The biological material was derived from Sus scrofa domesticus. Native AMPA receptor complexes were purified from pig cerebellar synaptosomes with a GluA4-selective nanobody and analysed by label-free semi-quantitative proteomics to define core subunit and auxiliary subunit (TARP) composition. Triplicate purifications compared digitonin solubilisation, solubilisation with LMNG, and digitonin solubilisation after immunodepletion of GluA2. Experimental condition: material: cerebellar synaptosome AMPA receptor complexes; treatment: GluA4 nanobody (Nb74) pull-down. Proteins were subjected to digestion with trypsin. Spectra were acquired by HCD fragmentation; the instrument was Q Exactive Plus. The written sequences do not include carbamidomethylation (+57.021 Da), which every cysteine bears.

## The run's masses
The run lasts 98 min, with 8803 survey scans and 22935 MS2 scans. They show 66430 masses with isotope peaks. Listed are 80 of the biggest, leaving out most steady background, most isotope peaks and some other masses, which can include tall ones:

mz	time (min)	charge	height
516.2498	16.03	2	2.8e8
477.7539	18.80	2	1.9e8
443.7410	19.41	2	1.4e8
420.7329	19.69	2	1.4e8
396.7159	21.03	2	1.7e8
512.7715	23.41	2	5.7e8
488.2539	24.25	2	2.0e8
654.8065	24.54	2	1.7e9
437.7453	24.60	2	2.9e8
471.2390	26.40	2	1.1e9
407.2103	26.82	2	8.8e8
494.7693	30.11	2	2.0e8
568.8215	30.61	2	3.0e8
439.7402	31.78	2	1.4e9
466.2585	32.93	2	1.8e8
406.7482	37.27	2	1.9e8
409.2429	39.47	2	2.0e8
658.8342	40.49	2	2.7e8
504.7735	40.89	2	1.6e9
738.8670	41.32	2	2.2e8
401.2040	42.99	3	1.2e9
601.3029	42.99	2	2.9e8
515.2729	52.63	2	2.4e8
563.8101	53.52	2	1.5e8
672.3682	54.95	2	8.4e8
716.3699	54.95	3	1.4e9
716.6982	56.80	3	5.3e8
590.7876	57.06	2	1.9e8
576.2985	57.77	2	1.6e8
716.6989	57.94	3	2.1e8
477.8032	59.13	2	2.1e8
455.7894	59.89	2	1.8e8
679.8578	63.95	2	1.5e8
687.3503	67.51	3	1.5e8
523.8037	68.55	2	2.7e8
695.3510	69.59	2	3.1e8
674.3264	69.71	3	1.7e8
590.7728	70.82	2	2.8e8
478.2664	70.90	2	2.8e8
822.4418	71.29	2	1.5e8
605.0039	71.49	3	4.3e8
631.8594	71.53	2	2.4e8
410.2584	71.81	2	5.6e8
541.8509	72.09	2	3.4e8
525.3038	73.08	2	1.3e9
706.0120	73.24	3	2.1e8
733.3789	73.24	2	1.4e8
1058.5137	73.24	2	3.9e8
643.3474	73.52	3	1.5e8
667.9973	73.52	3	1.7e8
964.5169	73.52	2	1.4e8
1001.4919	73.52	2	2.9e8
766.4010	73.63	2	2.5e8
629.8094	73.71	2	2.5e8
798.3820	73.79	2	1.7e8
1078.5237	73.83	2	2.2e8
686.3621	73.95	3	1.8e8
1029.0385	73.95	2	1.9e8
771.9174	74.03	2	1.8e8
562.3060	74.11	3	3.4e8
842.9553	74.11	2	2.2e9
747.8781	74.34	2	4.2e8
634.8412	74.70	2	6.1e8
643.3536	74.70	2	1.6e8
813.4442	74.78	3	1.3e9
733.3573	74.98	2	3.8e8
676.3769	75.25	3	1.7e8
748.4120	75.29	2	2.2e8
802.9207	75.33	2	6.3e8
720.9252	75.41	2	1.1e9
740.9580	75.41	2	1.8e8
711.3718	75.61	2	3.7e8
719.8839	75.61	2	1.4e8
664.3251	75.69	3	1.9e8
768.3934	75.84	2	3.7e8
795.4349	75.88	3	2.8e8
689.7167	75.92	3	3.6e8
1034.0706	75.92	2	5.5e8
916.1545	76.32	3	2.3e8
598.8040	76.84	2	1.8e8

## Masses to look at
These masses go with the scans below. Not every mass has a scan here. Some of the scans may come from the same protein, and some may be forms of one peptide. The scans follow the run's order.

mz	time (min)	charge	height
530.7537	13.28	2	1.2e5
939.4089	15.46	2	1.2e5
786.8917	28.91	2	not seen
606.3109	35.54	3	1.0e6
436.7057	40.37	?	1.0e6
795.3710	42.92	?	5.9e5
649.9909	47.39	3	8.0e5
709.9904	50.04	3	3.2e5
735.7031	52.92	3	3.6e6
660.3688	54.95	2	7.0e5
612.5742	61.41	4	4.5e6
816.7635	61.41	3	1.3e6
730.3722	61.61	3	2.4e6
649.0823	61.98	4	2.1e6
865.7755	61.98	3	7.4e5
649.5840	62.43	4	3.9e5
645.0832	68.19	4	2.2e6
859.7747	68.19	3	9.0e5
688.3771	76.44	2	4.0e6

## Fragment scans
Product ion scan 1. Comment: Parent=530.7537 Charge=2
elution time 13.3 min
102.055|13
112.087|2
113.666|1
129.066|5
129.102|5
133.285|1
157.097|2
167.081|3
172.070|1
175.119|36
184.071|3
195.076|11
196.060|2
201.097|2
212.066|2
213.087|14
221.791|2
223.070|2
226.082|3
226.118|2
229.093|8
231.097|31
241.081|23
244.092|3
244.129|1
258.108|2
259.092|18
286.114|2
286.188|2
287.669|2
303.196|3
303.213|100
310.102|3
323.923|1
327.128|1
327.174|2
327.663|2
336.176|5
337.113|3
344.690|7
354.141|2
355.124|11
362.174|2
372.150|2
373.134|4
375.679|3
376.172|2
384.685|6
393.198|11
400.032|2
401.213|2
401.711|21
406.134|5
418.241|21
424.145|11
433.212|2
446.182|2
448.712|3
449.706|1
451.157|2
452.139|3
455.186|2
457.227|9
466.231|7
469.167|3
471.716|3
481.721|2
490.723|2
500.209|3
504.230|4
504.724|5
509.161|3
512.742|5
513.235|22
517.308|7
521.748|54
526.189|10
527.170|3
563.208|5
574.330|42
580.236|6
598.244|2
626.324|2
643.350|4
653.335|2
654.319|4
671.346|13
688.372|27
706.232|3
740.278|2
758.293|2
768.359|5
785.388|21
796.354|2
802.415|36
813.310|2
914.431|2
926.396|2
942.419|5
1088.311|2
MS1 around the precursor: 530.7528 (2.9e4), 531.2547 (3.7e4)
Sequences that fit:
  EENNGVDKR	0.99
Source protein: Amino acid transporter (H6TB56)
Annotated peaks:
303.21,y2
521.75,precursor-H2O(2+)
574.33,y5
802.42,y7
175.12,y1
231.10,a2
688.37,y6
241.08,b2-H2O
785.39,y7-NH3
401.71,y7(2+)
418.24,y3
259.09,b2
671.35,y6-NH3
102.06,a1
355.12,b3-H2O
393.20,y7-NH3(2+)
526.19,b5-H2O
457.23,y8-H2O(2+)
229.09,internal-NN
517.31,y4
344.69,y6(2+)
466.23,y8(2+)
129.10,internal-GV-CO
336.18,y6-NH3(2+)
373.13,b3
527.17,b5-NH3
469.17,b4-H2O
226.08,internal-EN-H2O
244.09,internal-EN
758.29,b7
201.10,internal-NN-CO
286.19,y2-NH3
914.43,y8-NH3
287.67,y5(2+)
157.10,internal-GV
401.21,y3-NH3
286.11,internal-NNG
740.28,b7-H2O
112.09,imm R-NH3
244.13,internal-DK
172.07,internal-NG

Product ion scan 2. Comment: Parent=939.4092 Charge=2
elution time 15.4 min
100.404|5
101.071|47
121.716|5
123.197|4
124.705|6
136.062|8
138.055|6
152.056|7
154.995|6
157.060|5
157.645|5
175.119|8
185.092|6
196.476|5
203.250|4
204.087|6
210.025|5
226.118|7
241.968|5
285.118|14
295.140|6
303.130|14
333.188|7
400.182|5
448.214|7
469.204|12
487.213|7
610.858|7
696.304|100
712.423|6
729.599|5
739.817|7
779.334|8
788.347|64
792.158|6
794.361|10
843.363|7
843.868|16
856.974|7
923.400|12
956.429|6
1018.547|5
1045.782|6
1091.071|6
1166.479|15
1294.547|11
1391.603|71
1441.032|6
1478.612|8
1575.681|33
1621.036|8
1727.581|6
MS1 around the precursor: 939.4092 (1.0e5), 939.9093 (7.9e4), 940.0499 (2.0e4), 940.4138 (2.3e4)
Sequences that fit:
  SSQPSPGANEESSATDSAR	0.99
Source protein: General vesicular transport factor p115 (A0A480JSR1)
Annotated peaks:
696.30,y14(2+)
1391.60,y14
788.35,y16(2+)
101.07,imm Q
1575.68,y16
843.87,y17-NH3(2+)
1166.48,y11
303.13,b3
285.12,b3-H2O
469.20,b5-H2O
923.40,y9
1294.55,y13
794.36,y8
1478.61,y15
175.12,y1
779.33,y16-H2O(2+)
333.19,y3
226.12,internal-QP
843.36,y17-H2O(2+)
739.82,y15(2+)
487.21,b5
448.21,y4
185.09,internal-PS
157.06,b2-H2O
400.18,b4

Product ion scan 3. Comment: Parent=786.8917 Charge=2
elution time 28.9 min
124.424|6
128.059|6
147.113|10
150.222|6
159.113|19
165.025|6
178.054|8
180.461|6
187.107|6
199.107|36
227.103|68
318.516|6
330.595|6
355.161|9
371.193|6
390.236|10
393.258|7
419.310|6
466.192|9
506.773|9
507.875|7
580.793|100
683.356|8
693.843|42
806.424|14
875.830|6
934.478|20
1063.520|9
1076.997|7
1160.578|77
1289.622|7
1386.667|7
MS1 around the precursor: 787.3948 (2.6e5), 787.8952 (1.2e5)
Sequences that fit:
  SVPEPEQSETVTAAK	0.99
Source protein: General vesicular transport factor p115 (A0A480JSR1)
Annotated peaks:
580.79,y11(2+)
1160.58,y11
227.10,internal-PE
693.84,y13(2+)
199.11,internal-PE-CO
934.48,y9
159.11,a2
806.42,y8
390.24,y4
147.11,y1
355.16,internal-PEQ
1063.52,y10
1386.67,y13
1289.62,y12
187.11,b2

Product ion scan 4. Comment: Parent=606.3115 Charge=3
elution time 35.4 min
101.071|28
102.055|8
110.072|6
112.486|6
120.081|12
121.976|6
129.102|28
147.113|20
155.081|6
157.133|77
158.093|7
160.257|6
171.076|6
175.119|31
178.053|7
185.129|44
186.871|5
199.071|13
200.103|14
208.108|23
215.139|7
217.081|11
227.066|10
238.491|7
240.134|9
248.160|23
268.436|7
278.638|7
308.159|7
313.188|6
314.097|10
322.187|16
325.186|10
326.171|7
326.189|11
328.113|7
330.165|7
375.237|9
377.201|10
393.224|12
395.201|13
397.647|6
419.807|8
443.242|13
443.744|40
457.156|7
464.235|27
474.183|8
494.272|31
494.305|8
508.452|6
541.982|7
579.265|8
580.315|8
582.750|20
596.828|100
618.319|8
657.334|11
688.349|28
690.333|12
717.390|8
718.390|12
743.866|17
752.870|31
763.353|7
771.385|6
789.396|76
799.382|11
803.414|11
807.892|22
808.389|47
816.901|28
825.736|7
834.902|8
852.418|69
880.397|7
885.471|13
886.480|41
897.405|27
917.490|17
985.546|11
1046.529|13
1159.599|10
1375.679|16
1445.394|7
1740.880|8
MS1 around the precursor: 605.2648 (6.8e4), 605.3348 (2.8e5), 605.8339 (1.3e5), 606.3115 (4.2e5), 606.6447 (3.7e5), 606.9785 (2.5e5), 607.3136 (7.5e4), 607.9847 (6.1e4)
Sequences that fit:
  IAQESEIEKPIDSETK	0.99
Source protein: Amino acid transporter (H6TB56)
Annotated peaks:
157.13,a2
789.40,y7
852.42,y15(2+)
808.39,y14-NH3(2+)
185.13,b2
752.87,y13(2+)
129.10,y1-H2O
816.90,y14(2+)
101.07,imm Q
688.35,y12(2+)
464.24,y4
248.16,y2
807.89,y14-H2O(2+)
147.11,y1
917.49,y8
743.87,y13-H2O(2+)
1375.68,y12
200.10,internal-AQ
1046.53,y9
199.07,internal-ES-H2O
395.20,y7(2+)
217.08,internal-ES
377.20,y3
579.27,y5
580.32,y10(2+)
102.06,imm E
474.18,internal-QESE
330.17,internal-SEI
326.17,internal-PID
771.39,b7
313.19,b3

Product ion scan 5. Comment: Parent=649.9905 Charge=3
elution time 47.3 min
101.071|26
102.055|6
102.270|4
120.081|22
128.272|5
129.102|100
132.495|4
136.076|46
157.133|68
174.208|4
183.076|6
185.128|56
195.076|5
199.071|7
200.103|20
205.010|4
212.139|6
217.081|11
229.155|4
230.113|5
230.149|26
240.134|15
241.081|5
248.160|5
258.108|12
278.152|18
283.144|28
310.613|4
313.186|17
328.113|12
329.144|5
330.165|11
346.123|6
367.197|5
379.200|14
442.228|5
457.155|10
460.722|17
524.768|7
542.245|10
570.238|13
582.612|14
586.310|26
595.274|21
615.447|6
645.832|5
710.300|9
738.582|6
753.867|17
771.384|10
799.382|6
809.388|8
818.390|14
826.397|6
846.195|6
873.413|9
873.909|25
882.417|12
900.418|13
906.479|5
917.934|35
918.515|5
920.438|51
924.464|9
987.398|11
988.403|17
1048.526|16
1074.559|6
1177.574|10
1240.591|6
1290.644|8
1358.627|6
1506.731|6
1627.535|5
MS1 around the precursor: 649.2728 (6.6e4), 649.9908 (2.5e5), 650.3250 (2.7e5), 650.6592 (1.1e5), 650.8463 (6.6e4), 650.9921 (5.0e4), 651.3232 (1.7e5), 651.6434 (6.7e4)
Against scan 4, this peptide measures about 131.04 Da heavier. Recurring here: that scan's b2, b3 and b7. Moved by the same mass: scan 4's y1 to 278.15 (y2 here), y2 to 379.20 (y3 here), y4 to 595.27 (y5 here), y5 to 710.30 (y6 here), y7 to 920.44 (y8 here).
Sequences that fit:
  IAQESEIEKPIDSETKM	0.99
Source protein: Amino acid transporter (H6TB56)
Annotated peaks:
157.13,a2
185.13,b2
920.44,y8
917.93,y16(2+)
230.15,internal-TK
101.07,imm Q
873.91,y15-NH3(2+)
595.27,y5
200.10,internal-AQ
278.15,y2
753.87,y13(2+)
313.19,b3
460.72,y8(2+)
1048.53,y9
379.20,y3
818.39,y14(2+)
258.11,internal-QE
328.11,internal-ESE-H2O
882.42,y15(2+)
217.08,internal-ES
330.17,internal-SEI
771.38,b7
1177.57,y10
542.25,internal-PIDSE
710.30,y6
873.41,y15-H2O(2+)
809.39,y14-H2O(2+)
1290.64,y11
199.07,internal-ES-H2O
524.77,y9(2+)
346.12,internal-ESE
102.06,imm E
1506.73,y13
212.14,internal-TK-H2O
442.23,b4
329.14,internal-AQE
230.11,internal-QE-CO
645.83,y11(2+)

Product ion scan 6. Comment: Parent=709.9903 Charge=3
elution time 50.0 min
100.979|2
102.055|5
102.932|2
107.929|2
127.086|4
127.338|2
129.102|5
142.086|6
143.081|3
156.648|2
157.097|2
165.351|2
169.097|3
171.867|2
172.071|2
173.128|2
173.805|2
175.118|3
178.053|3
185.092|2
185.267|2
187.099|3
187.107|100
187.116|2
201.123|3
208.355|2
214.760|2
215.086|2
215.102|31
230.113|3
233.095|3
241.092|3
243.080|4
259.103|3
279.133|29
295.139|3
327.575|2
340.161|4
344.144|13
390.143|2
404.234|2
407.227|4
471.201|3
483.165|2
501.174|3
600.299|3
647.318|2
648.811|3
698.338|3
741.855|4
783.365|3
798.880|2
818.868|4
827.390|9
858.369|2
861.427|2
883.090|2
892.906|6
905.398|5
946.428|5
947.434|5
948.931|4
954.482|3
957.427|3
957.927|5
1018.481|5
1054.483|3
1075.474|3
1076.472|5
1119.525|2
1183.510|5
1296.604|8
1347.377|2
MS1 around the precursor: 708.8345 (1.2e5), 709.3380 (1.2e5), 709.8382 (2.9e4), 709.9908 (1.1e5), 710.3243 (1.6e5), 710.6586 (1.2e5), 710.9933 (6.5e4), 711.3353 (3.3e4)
Sequences that fit:
  DVEMGNSVIEENEM(ox)KKPY	0.99
Source protein: Amino acid transporter (H6TB56)
Annotated peaks:
187.11,a2
215.10,b2
279.13,y2
344.14,b3
827.39,y14(2+)
1296.60,y10
892.91,y15(2+)
1183.51,y9
102.06,imm E
957.93,y16(2+) iso1
948.93,y16-NH3(2+)
818.87,y14-NH3(2+)
741.86,y12(2+)
407.23,y3
648.81,y10(2+)
259.10,internal-GNS
698.34,y11(2+)
241.09,internal-GNS-H2O
1054.48,y8
957.43,y16(2+)
172.07,internal-GN
404.23,internal-M(ox)KK
390.14,internal-MGNS
1119.53,y9-CH4SO
798.88,y13(2+)

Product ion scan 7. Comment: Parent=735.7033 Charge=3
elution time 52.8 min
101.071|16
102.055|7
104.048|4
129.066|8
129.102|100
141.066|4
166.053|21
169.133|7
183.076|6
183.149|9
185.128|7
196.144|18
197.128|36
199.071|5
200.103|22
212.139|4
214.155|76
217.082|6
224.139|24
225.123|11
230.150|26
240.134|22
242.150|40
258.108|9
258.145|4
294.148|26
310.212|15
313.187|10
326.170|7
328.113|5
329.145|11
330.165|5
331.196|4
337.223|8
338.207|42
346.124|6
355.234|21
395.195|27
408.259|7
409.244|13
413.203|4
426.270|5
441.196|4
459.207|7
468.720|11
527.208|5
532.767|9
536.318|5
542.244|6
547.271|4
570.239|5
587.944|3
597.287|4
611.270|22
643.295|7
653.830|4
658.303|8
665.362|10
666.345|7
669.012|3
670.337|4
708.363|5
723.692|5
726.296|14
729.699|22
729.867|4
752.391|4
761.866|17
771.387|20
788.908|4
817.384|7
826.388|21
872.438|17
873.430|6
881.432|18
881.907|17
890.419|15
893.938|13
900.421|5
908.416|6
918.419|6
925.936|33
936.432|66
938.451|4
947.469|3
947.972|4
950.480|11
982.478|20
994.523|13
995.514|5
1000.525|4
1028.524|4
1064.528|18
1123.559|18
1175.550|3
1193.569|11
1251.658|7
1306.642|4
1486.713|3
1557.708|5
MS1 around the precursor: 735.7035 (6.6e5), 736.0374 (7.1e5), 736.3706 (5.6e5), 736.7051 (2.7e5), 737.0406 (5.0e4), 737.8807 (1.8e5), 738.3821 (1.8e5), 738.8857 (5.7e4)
Sequences that fit:
  QLIAQESEIEKPIDSETKM(ox)	0.99
Source protein: Amino acid transporter (H6TB56)
Annotated peaks:
214.16,a2
936.43,y8
338.21,b3-NH3
242.15,b2
925.94,y16(2+)
395.20,y3
294.15,y2
230.15,y2-CH4SO
224.14,b2-H2O
729.70,precursor-H2O(3+)
240.13,internal-EK-H2O
611.27,y5
200.10,internal-AQ
355.23,b3
826.39,y14(2+)
166.05,y1
982.48,y17(2+)
881.43,b8-H2O
1123.56,b10-H2O
1064.53,y9
761.87,y13(2+)
881.91,y15-NH3(2+)
872.44,y8-CH4SO
101.07,a1
890.42,y15(2+)
726.30,y6
409.24,b4-NH3
994.52,b9-H2O
893.94,y16-CH4SO(2+)
1193.57,y10
468.72,y8(2+)
950.48,y17-CH4SO(2+)
225.12,b2-NH3
329.15,internal-AQE
313.19,internal-IAQ
665.36,b6-H2O
258.11,internal-QE
532.77,y9(2+)
337.22,b3-H2O
643.30,internal-PIDSET
666.35,b6-NH3
185.13,internal-IA
1251.66,b11-H2O
459.21,internal-ESEI
817.38,y14-H2O(2+)
326.17,internal-PID
408.26,b4-H2O
102.06,imm E
217.08,internal-ES
542.24,internal-PIDSE
918.42,y8-H2O
346.12,internal-ESE
426.27,b4
328.11,internal-ESE-H2O
330.17,internal-SEI
536.32,b5-H2O
199.07,internal-ES-H2O
947.97,b17-NH3(2+)
788.91,b14-H2O(2+)
1306.64,y11
331.20,y3-CH4SO
547.27,y5-CH4SO
258.15,internal-EK
1000.53,y9-CH4SO
653.83,y11(2+)
729.87,y13-CH4SO(2+)
413.20,internal-PIDS
752.39,b7-H2O
597.29,y10(2+)
947.47,b17-H2O(2+)
1175.55,y10-H2O

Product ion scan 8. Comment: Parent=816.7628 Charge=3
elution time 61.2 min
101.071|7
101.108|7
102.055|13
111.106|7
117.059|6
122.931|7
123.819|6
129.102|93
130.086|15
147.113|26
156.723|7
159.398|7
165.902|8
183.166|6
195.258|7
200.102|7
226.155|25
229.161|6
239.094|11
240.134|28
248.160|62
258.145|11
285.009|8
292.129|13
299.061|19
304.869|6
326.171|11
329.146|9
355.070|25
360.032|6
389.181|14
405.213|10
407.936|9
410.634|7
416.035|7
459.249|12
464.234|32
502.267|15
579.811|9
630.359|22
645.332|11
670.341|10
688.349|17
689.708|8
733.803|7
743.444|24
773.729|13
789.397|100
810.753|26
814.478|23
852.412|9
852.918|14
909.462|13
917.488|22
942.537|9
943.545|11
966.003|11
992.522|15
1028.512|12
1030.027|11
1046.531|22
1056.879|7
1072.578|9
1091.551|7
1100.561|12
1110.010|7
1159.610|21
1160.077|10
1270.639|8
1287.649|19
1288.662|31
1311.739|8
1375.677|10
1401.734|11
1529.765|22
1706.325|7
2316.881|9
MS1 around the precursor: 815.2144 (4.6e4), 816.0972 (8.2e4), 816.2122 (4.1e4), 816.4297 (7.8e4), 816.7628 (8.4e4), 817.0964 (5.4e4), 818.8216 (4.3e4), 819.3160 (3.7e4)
Sequences that fit:
  KPYQLIAQESEIEKPIDSETK via the M+2 peak	0.98
Source protein: Amino acid transporter (H6TB56)
Annotated peaks:
789.40,y7
129.10,y1-H2O
248.16,y2
464.23,y4
1288.66,y11
240.13,internal-EK-H2O
147.11,y1
226.16,b2
743.44,b6
814.48,b7
1529.77,b13
1046.53,y9
917.49,y8
630.36,b5
1159.61,y10
1287.65,b11
688.35,y12(2+)
130.09,y1-NH3
502.27,internal-PYQL
389.18,internal-PYQ
852.92,y15(2+) iso1
102.06,imm E
292.13,internal-YQ
1028.51,y9-H2O
459.25,y8(2+)
943.55,b8 iso1
258.15,internal-EK
326.17,internal-PID
1375.68,y12
405.21,internal-YQL
852.41,y15(2+)
942.54,b8
329.15,internal-AQE
579.81,b10(2+)
1270.64,b11-NH3
1091.55,b19-NH3(2+)
101.07,imm Q
101.11,a1
200.10,internal-AQ

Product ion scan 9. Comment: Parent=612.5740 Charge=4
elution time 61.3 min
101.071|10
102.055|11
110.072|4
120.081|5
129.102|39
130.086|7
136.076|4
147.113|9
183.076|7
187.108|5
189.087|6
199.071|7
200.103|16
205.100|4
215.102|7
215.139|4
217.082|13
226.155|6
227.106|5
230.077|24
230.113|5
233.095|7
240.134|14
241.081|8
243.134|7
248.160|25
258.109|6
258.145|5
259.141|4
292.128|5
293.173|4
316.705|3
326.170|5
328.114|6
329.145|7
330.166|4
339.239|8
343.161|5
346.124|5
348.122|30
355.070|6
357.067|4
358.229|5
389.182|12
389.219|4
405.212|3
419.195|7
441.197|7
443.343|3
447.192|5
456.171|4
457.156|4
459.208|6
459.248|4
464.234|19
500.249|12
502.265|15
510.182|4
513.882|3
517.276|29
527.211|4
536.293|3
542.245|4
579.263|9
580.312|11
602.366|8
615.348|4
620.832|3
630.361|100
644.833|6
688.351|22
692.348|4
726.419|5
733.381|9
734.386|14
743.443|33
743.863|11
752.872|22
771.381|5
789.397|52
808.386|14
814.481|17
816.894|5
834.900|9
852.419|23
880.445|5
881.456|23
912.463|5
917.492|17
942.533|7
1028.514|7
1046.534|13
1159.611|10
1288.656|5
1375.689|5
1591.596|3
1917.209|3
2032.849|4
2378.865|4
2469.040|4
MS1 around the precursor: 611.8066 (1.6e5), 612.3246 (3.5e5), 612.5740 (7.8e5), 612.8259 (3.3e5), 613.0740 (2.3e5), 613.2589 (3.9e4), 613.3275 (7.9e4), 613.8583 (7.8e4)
Sequences that fit:
  KPYQLIAQESEIEKPIDSETK via the M+1 peak	0.99
Source protein: Amino acid transporter (H6TB56)
Annotated peaks:
630.36,b5
789.40,y7
129.10,y1-H2O
743.44,b6
517.28,b4
248.16,y2
852.42,y15(2+)
688.35,y12(2+)
752.87,y13(2+)
464.23,y4
814.48,b7
917.49,y8
200.10,internal-AQ
502.27,internal-PYQL
808.39,y14-NH3(2+)
240.13,internal-EK-H2O
217.08,internal-ES
1046.53,y9
389.18,internal-PYQ
500.25,b4-NH3
580.31,y10(2+)
102.06,imm E
743.86,y13-H2O(2+)
1159.61,y10
101.07,imm Q
579.26,y5
147.11,y1
339.24,internal-KPI
602.37,a5
243.13,internal-EI
199.07,internal-ES-H2O
942.53,b8
329.15,internal-AQE
130.09,y1-NH3
258.11,internal-QE
459.21,internal-ESEI
226.16,b2
328.11,internal-ESE-H2O
189.09,internal-ES-CO
644.83,y11(2+)
230.11,internal-QE-CO
346.12,internal-ESE
326.17,internal-PID
1288.66,y11
258.15,internal-EK
816.89,y14(2+)
726.42,b6-NH3
1375.69,y12
292.13,internal-YQ
771.38,y7-H2O
259.14,b4(2+)
136.08,imm Y
215.14,internal-EI-CO
459.25,y8(2+)
330.17,internal-SEI
692.35,y6
615.35,internal-PYQLI
542.25,internal-PIDSE
389.22,b3
536.29,b9(2+)
405.21,internal-YQL

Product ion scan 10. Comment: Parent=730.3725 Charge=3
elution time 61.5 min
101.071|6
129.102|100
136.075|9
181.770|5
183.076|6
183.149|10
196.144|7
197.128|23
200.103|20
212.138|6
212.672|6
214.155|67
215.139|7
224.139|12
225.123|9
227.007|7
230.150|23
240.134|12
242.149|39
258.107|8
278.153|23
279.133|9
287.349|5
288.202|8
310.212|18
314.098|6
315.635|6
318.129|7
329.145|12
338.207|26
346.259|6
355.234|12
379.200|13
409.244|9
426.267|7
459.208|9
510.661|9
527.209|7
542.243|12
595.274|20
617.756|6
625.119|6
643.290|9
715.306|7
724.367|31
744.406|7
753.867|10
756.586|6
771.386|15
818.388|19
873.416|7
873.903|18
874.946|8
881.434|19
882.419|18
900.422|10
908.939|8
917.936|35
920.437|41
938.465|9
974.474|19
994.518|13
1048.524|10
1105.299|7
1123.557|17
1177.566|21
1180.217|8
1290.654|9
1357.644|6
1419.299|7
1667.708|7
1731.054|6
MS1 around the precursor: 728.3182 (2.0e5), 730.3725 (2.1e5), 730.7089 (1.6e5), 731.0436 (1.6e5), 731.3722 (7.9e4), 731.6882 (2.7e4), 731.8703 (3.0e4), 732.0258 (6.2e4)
Relative to scan 7, this peptide measures about 15.99 Da lighter. Recurring here: that scan's b2, b3 and b4. Shifted by that mass: scan 7's y2 to 278.15, y3 to 379.20, y5 to 595.27, y8 to 920.44, y9 to 1048.52.
Sequences that fit:
  QLIAQESEIEKPIDSETKM	0.99
Source protein: Amino acid transporter (H6TB56)
Annotated peaks:
214.16,a2
920.44,y8
242.15,b2
917.94,y16(2+)
724.37,precursor-H2O(3+)
338.21,b3-NH3
230.15,internal-TK
278.15,y2
1177.57,y10
200.10,internal-AQ
595.27,y5
818.39,y14(2+)
974.47,y17(2+)
881.43,b8-H2O
882.42,y15(2+)
873.90,y15-NH3(2+)
1123.56,b10-H2O
379.20,y3
994.52,b9-H2O
542.24,internal-PIDSE
329.15,internal-AQE
224.14,b2-H2O
355.23,b3
1048.52,y9
753.87,y13(2+)
459.21,internal-ESEI
1290.65,y11
225.12,b2-NH3
643.29,internal-PIDSET
409.24,b4-NH3
258.11,internal-QE
908.94,y16-H2O(2+)
873.42,y15-H2O(2+)
426.27,b4
318.13,internal-SET
101.07,a1
212.14,internal-TK-H2O

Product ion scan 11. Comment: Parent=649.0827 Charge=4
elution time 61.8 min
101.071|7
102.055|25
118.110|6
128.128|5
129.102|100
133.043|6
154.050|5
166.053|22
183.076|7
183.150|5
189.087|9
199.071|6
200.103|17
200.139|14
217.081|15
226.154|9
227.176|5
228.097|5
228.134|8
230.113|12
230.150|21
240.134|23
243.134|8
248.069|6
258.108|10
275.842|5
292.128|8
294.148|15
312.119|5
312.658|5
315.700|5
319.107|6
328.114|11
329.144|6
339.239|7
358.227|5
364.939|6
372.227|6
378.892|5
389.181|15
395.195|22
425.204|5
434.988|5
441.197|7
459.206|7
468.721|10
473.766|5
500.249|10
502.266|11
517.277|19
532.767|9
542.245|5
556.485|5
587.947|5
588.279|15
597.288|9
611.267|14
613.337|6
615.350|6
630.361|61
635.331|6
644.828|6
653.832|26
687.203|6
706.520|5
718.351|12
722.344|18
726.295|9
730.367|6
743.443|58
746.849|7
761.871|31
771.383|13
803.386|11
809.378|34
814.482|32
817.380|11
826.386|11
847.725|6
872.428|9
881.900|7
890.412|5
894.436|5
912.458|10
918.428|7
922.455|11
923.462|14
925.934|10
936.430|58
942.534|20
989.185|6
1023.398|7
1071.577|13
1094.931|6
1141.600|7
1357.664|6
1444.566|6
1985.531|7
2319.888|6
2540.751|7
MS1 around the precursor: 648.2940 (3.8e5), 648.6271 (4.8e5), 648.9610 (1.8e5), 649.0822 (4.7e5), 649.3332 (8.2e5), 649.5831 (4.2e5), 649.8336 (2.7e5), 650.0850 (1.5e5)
Against scan 7, the neutral mass is about 388.21 Da heavier. The peaks in common include that scan's y8(2+), y9(2+), y10(2+), y11(2+), y13(2+), y14(2+), y15(2+) and y16(2+). Moved by the same mass: that scan's b2 to 630.36 (b5 here), b3 to 743.44 (b6 here), b4 to 814.48 (b7 here).
Sequences that fit:
  KPYQLIAQESEIEKPIDSETKM(ox)	0.99
Source protein: Amino acid transporter (H6TB56)
Annotated peaks:
630.36,b5
936.43,y8
743.44,b6
814.48,b7
761.87,y13(2+)
653.83,y11(2+)
102.06,imm E
166.05,y1
395.20,y3
230.15,y2-CH4SO
942.53,b8
517.28,b4
200.10,internal-AQ
217.08,internal-ES
389.18,internal-PYQ
588.28,y10-H2O(2+)
294.15,y2
611.27,y5
1071.58,b9
718.35,y12(2+)
230.11,internal-QE-CO
817.38,y14-H2O(2+)
826.39,y14(2+)
502.27,internal-PYQL
500.25,b4-NH3
925.93,y16(2+)
258.11,internal-QE
468.72,y8(2+)
532.77,y9(2+)
597.29,y10(2+)
189.09,internal-ES-CO
726.30,y6
226.15,b2
872.43,y8-CH4SO
243.13,internal-EI
292.13,internal-YQ
339.24,internal-KPI
459.21,internal-ESEI
1141.60,b10-NH3
101.07,imm Q
881.90,y15-NH3(2+)
918.43,y8-H2O
329.14,internal-AQE
199.07,internal-ES-H2O
372.23,b6(2+)
644.83,precursor-NH3(4+)
615.35,internal-PYQLI
635.33,b11-H2O(2+)
613.34,b5-NH3
542.25,internal-PIDSE
890.41,y15(2+)
227.18,internal-LI

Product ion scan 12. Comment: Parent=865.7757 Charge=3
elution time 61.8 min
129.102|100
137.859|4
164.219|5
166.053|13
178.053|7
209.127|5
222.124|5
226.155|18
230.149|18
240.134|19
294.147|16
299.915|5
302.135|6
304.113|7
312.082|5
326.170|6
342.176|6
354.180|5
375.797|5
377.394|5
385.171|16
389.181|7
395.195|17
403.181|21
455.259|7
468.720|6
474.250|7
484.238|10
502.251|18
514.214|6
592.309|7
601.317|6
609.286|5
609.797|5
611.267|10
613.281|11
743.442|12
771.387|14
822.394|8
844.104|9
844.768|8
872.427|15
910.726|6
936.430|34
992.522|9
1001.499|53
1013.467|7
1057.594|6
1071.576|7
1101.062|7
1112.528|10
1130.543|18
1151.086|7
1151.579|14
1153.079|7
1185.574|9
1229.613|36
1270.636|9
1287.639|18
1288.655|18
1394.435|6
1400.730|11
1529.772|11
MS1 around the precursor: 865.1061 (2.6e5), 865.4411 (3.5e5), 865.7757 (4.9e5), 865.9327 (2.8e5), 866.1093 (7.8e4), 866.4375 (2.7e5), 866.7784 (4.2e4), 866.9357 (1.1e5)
Sequences that fit:
  KPYQLIAQESEIEKPIDSETKM(ox) via the M+2 peak	0.99
Source protein: Amino acid transporter (H6TB56)
Annotated peaks:
936.43,y8
1288.66,y11-H2O
230.15,y2-CH4SO
1287.64,b11
226.16,b2
395.20,y3
294.15,y2
872.43,y8-CH4SO
166.05,y1
743.44,b6
1529.77,b13
1400.73,b12
611.27,y5
1270.64,b11-NH3
389.18,internal-PYQ
1071.58,b9
468.72,y8(2+)
326.17,internal-PID
209.13,b2-NH3

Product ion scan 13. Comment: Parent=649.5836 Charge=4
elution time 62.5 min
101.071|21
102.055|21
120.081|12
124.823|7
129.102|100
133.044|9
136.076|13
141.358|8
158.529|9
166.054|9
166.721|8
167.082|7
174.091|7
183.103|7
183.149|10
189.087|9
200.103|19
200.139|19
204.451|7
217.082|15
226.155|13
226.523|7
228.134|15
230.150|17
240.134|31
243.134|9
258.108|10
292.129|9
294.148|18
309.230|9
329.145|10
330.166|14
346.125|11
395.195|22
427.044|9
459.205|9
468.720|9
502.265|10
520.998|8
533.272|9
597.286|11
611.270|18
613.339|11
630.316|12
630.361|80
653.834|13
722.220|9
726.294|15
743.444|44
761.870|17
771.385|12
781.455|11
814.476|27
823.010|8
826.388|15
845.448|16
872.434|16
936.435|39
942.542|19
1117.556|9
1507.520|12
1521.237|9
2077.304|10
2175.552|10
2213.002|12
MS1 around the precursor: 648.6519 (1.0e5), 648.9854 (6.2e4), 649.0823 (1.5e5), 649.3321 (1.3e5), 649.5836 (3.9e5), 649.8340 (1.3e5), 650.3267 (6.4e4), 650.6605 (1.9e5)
Sequences that fit:
  KPYQLIAQESEIEKPIDSETKM(ox) via the M+2 peak	0.99
Source protein: Amino acid transporter (H6TB56)
Annotated peaks:
630.36,b5
743.44,b6
936.44,y8
814.48,b7
395.20,y3
102.06,imm E
101.07,imm Q
942.54,b8
294.15,y2
611.27,y5
230.15,y2-CH4SO
761.87,y13(2+)
872.43,y8-CH4SO
726.29,y6
826.39,y14(2+)
330.17,internal-SEI
226.16,b2
136.08,imm Y
653.83,y11(2+)
597.29,y10(2+)
613.34,b5-NH3
346.13,internal-ESE
502.27,internal-PYQL
329.15,internal-AQE
166.05,y1
459.21,internal-ESEI
468.72,y8(2+)

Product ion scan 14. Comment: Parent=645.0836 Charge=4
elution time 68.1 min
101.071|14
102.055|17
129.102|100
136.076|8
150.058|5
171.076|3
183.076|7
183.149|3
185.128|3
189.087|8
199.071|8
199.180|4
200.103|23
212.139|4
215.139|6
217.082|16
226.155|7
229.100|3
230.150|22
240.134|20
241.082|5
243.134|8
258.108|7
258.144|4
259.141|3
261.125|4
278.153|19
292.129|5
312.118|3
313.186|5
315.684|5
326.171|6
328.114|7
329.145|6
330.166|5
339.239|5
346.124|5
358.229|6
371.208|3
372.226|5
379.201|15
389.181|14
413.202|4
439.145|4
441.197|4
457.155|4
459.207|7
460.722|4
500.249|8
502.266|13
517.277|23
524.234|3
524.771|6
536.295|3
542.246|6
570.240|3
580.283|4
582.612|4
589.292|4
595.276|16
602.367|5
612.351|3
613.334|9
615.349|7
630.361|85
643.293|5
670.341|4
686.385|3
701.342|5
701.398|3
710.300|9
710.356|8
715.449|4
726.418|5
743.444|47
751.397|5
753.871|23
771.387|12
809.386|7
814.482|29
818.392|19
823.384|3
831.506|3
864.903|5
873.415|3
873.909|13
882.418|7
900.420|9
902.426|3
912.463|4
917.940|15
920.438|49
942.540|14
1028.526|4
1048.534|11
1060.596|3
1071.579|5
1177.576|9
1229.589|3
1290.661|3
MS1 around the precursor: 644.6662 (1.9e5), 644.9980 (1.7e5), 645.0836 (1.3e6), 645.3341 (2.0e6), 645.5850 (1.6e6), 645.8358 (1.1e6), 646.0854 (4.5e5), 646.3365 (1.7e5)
Compared with scan 11, the neutral mass is about 16.00 Da lighter. The peaks in common include that scan's b2, b4, b5, b6, b6(2+), b7, b8 and b9. Moved by the same mass: that scan's y1 to 150.06, y2 to 278.15, y3 to 379.20, y5 to 595.28, y6 to 710.30.
Sequences that fit:
  KPYQLIAQESEIEKPIDSETKM	0.99
Source protein: Amino acid transporter (H6TB56)
Annotated peaks:
630.36,b5
920.44,y8
743.44,b6
814.48,b7
753.87,y13(2+)
517.28,b4
200.10,internal-AQ
230.15,internal-TK
240.13,internal-EK-H2O
278.15,y2
818.39,y14(2+)
102.06,imm E
217.08,internal-ES
595.28,y5
379.20,y3
917.94,y16(2+)
942.54,b8
389.18,internal-PYQ
101.07,imm Q
873.91,y15-NH3(2+)
502.27,internal-PYQL
1048.53,y9
710.30,y6
1177.58,y10
613.33,b5-NH3
500.25,b4-NH3
189.09,internal-ES-CO
199.07,internal-ES-H2O
136.08,imm Y
243.13,internal-EI
710.36,y12(2+)
615.35,internal-PYQLI
459.21,internal-ESEI
882.42,y15(2+)
809.39,y14-H2O(2+)
226.16,b2
328.11,internal-ESE-H2O
258.11,internal-QE
215.14,internal-EI-CO
524.77,y9(2+)
326.17,internal-PID
329.15,internal-AQE
542.25,internal-PIDSE
346.12,internal-ESE
330.17,internal-SEI
372.23,b6(2+)
602.37,a5
339.24,internal-KPI
292.13,internal-YQ
313.19,internal-IAQ
1071.58,b9
643.29,internal-PIDSET
315.68,b5(2+)
150.06,y1
726.42,b6-NH3
715.45,a6
460.72,y8(2+)
589.29,y10(2+)
580.28,y10-H2O(2+)
258.14,internal-EK
413.20,internal-PIDS
261.13,y2-NH3
212.14,internal-TK-H2O
873.42,y15-H2O(2+)
612.35,b5-H2O
1290.66,y11
902.43,y8-H2O
686.39,internal-PYQLIA
823.38,y7
259.14,b4(2+)
371.21,b3-H2O
185.13,internal-IA
536.30,b9(2+)

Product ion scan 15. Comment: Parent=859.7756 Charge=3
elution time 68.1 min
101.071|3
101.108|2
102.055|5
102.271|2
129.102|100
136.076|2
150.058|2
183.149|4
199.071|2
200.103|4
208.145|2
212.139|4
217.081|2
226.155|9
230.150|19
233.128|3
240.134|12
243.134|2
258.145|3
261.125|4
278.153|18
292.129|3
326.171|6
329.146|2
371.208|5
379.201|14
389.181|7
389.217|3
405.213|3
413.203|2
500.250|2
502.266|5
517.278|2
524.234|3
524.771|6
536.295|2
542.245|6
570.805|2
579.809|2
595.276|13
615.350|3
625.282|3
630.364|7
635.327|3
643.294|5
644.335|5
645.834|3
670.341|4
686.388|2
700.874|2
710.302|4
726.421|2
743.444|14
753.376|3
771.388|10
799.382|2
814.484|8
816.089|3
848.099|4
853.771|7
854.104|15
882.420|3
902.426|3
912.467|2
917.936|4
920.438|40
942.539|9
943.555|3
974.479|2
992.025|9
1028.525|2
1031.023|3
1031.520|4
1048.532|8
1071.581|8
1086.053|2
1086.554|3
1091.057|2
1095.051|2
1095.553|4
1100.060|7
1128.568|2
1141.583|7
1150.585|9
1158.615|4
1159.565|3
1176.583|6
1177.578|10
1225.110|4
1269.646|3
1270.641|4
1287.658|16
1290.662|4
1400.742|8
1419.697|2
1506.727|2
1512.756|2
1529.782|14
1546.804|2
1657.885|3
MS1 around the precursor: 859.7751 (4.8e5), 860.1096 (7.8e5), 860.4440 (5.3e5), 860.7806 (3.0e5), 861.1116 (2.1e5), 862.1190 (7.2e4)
Same neutral mass as scan 14, in a different charge state and at about the same time. The peaks in common include that scan's y6, y8, y9, y9(2+), y10, y11, y15(2+) and y16(2+).
Sequences that fit:
  KPYQLIAQESEIEKPIDSETKM	0.99
Source protein: Amino acid transporter (H6TB56)
Annotated peaks:
920.44,y8
230.15,internal-TK
278.15,y2
1287.66,b11
854.10,precursor-NH3(3+)
743.44,b6
1529.78,b13
379.20,y3
595.28,y5
240.13,internal-EK-H2O
1177.58,y10
226.16,b2
992.03,b17(2+)
1150.59,b20(2+)
942.54,b8
1400.74,b12
814.48,b7
1071.58,b9
1048.53,y9
630.36,b5
389.18,internal-PYQ
1100.06,b19(2+)
1141.58,b10-NH3
853.77,precursor-H2O(3+)
326.17,internal-PID
524.77,y9(2+)
542.25,internal-PIDSE
1176.58,y20(2+)
102.06,imm E
502.27,internal-PYQL
371.21,b3-H2O
643.29,internal-PIDSET
644.34,b11(2+)
710.30,y6
1225.11,y21(2+)
1031.52,y18(2+) iso1
917.94,y16(2+)
1158.62,b10
1290.66,y11
261.13,y2-NH3
212.14,internal-TK-H2O
200.10,internal-AQ
1095.55,y19(2+) iso1
1270.64,b11-NH3
645.83,y11(2+)
1269.65,b11-H2O
615.35,internal-PYQLI
1159.57,y10-H2O
1086.55,y19-H2O(2+) iso1
101.07,imm Q
635.33,b11-H2O(2+)
1657.89,b14
258.15,internal-EK
1031.02,y18(2+)
389.22,b3
292.13,internal-YQ
405.21,internal-YQL
882.42,y15(2+)
902.43,y8-H2O
500.25,b4-NH3
579.81,b10(2+)
217.08,internal-ES
150.06,y1
570.81,b10-H2O(2+)
536.30,b9(2+)
1095.05,y19(2+)
329.15,internal-AQE
413.20,internal-PIDS
1419.70,y12
199.07,internal-ES-H2O
1506.73,y13
136.08,imm Y
726.42,b6-NH3
517.28,b4
974.48,y17(2+)
208.15,b2-H2O
686.39,internal-PYQLIA
243.13,internal-EI
1086.05,y19-H2O(2+)
1512.76,b13-NH3
1091.06,b19-H2O(2+)
101.11,a1
700.87,b12(2+)

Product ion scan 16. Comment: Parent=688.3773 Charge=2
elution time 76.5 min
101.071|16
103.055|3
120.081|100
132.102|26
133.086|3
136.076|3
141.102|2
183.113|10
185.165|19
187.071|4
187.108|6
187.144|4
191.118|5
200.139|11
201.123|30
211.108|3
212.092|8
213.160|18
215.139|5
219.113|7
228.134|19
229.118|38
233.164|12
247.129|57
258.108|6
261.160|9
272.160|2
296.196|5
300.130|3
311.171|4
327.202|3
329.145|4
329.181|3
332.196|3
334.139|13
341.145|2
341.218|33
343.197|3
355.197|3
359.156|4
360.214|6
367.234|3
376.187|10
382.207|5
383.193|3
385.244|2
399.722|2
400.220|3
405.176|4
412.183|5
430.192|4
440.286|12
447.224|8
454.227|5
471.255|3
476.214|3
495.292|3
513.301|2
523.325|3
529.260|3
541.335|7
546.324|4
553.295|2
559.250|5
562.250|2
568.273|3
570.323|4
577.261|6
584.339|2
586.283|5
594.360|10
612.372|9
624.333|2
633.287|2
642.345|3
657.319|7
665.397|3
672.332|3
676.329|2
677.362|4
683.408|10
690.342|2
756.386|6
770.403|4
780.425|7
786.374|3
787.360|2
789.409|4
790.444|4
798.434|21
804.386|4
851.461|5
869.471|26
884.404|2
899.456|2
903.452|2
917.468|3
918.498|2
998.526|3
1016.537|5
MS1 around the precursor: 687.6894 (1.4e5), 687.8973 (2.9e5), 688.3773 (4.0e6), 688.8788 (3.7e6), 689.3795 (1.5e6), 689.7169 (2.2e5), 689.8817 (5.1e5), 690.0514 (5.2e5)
Sequences that fit:
  IVQVTAADAFLDL	0.99
Source protein: Amino acid transporter (H6TB56)
Annotated peaks:
120.08,imm F
247.13,y2
229.12,y2-H2O
341.22,b3
201.12,internal-VT
869.47,b9
132.10,y1
798.43,b8
228.13,internal-VQ
185.17,a2
213.16,b2
101.07,imm Q
334.14,internal-DAF
440.29,b4
233.16,internal-FL-CO
200.14,internal-VQ-CO
594.36,b6-H2O
683.41,b7
183.11,internal-VT-H2O
376.19,internal-FLD
261.16,internal-FL
612.37,b6
447.22,internal-DAFL
780.43,b8-H2O
541.34,b5
219.11,internal-AF
258.11,internal-AAD
360.21,y3
851.46,b9-H2O
191.12,internal-AF-CO
1016.54,b10
311.17,internal-QVT-H2O
187.07,internal-AD
329.15,internal-AADA
359.16,internal-TAAD
405.18,internal-ADAF
327.20,internal-VQV
523.33,b5-H2O
329.18,internal-QVT
332.20,internal-AFL
400.22,internal-QVTA
998.53,b10-H2O
343.20,internal-VTAA
665.40,b7-H2O
272.16,internal-VTA

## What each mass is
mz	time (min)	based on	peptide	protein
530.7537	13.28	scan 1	EENNGVDKR	Amino acid transporter (H6TB56)
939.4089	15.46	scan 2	SSQPSPGANEESSATDSAR	General vesicular transport factor p115 (A0A480JSR1)
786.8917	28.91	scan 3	SVPEPEQSETVTAAK	General vesicular transport factor p115 (A0A480JSR1)
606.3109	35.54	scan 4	IAQESEIEKPIDSETK	Amino acid transporter (H6TB56)
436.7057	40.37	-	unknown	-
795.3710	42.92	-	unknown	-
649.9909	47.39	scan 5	IAQESEIEKPIDSETKM	Amino acid transporter (H6TB56)
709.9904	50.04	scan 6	DVEMGNSVIEENEM(ox)KKPY	Amino acid transporter (H6TB56)
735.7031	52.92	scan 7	QLIAQESEIEKPIDSETKM(ox)	Amino acid transporter (H6TB56)
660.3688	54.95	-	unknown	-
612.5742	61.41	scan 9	KPYQLIAQESEIEKPIDSETK via the M+1 peak	Amino acid transporter (H6TB56)
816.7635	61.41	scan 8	KPYQLIAQESEIEKPIDSETK via the M+2 peak	Amino acid transporter (H6TB56)
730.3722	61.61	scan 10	QLIAQESEIEKPIDSETKM	Amino acid transporter (H6TB56)
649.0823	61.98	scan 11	KPYQLIAQESEIEKPIDSETKM(ox)	Amino acid transporter (H6TB56)
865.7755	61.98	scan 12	KPYQLIAQESEIEKPIDSETKM(ox) via the M+2 peak	Amino acid transporter (H6TB56)
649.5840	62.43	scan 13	KPYQLIAQESEIEKPIDSETKM(ox) via the M+2 peak	Amino acid transporter (H6TB56)
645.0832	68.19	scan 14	KPYQLIAQESEIEKPIDSETKM	Amino acid transporter (H6TB56)
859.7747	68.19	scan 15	KPYQLIAQESEIEKPIDSETKM	Amino acid transporter (H6TB56)
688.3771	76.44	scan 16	IVQVTAADAFLDL	Amino acid transporter (H6TB56)

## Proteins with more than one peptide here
- Scans 1, 4, 5, 6, 7, 8, 9, 10, 11, 12, 13, 14, 15 and 16: 8 peptides of Amino acid transporter (H6TB56). These scans cover residues 161-173, 377-385 and 506-542 of its 542 residues.
- Scans 2 and 3: 2 peptides of General vesicular transport factor p115 (A0A480JSR1). These scans cover residues 776-794 and 840-854 of its 974 residues.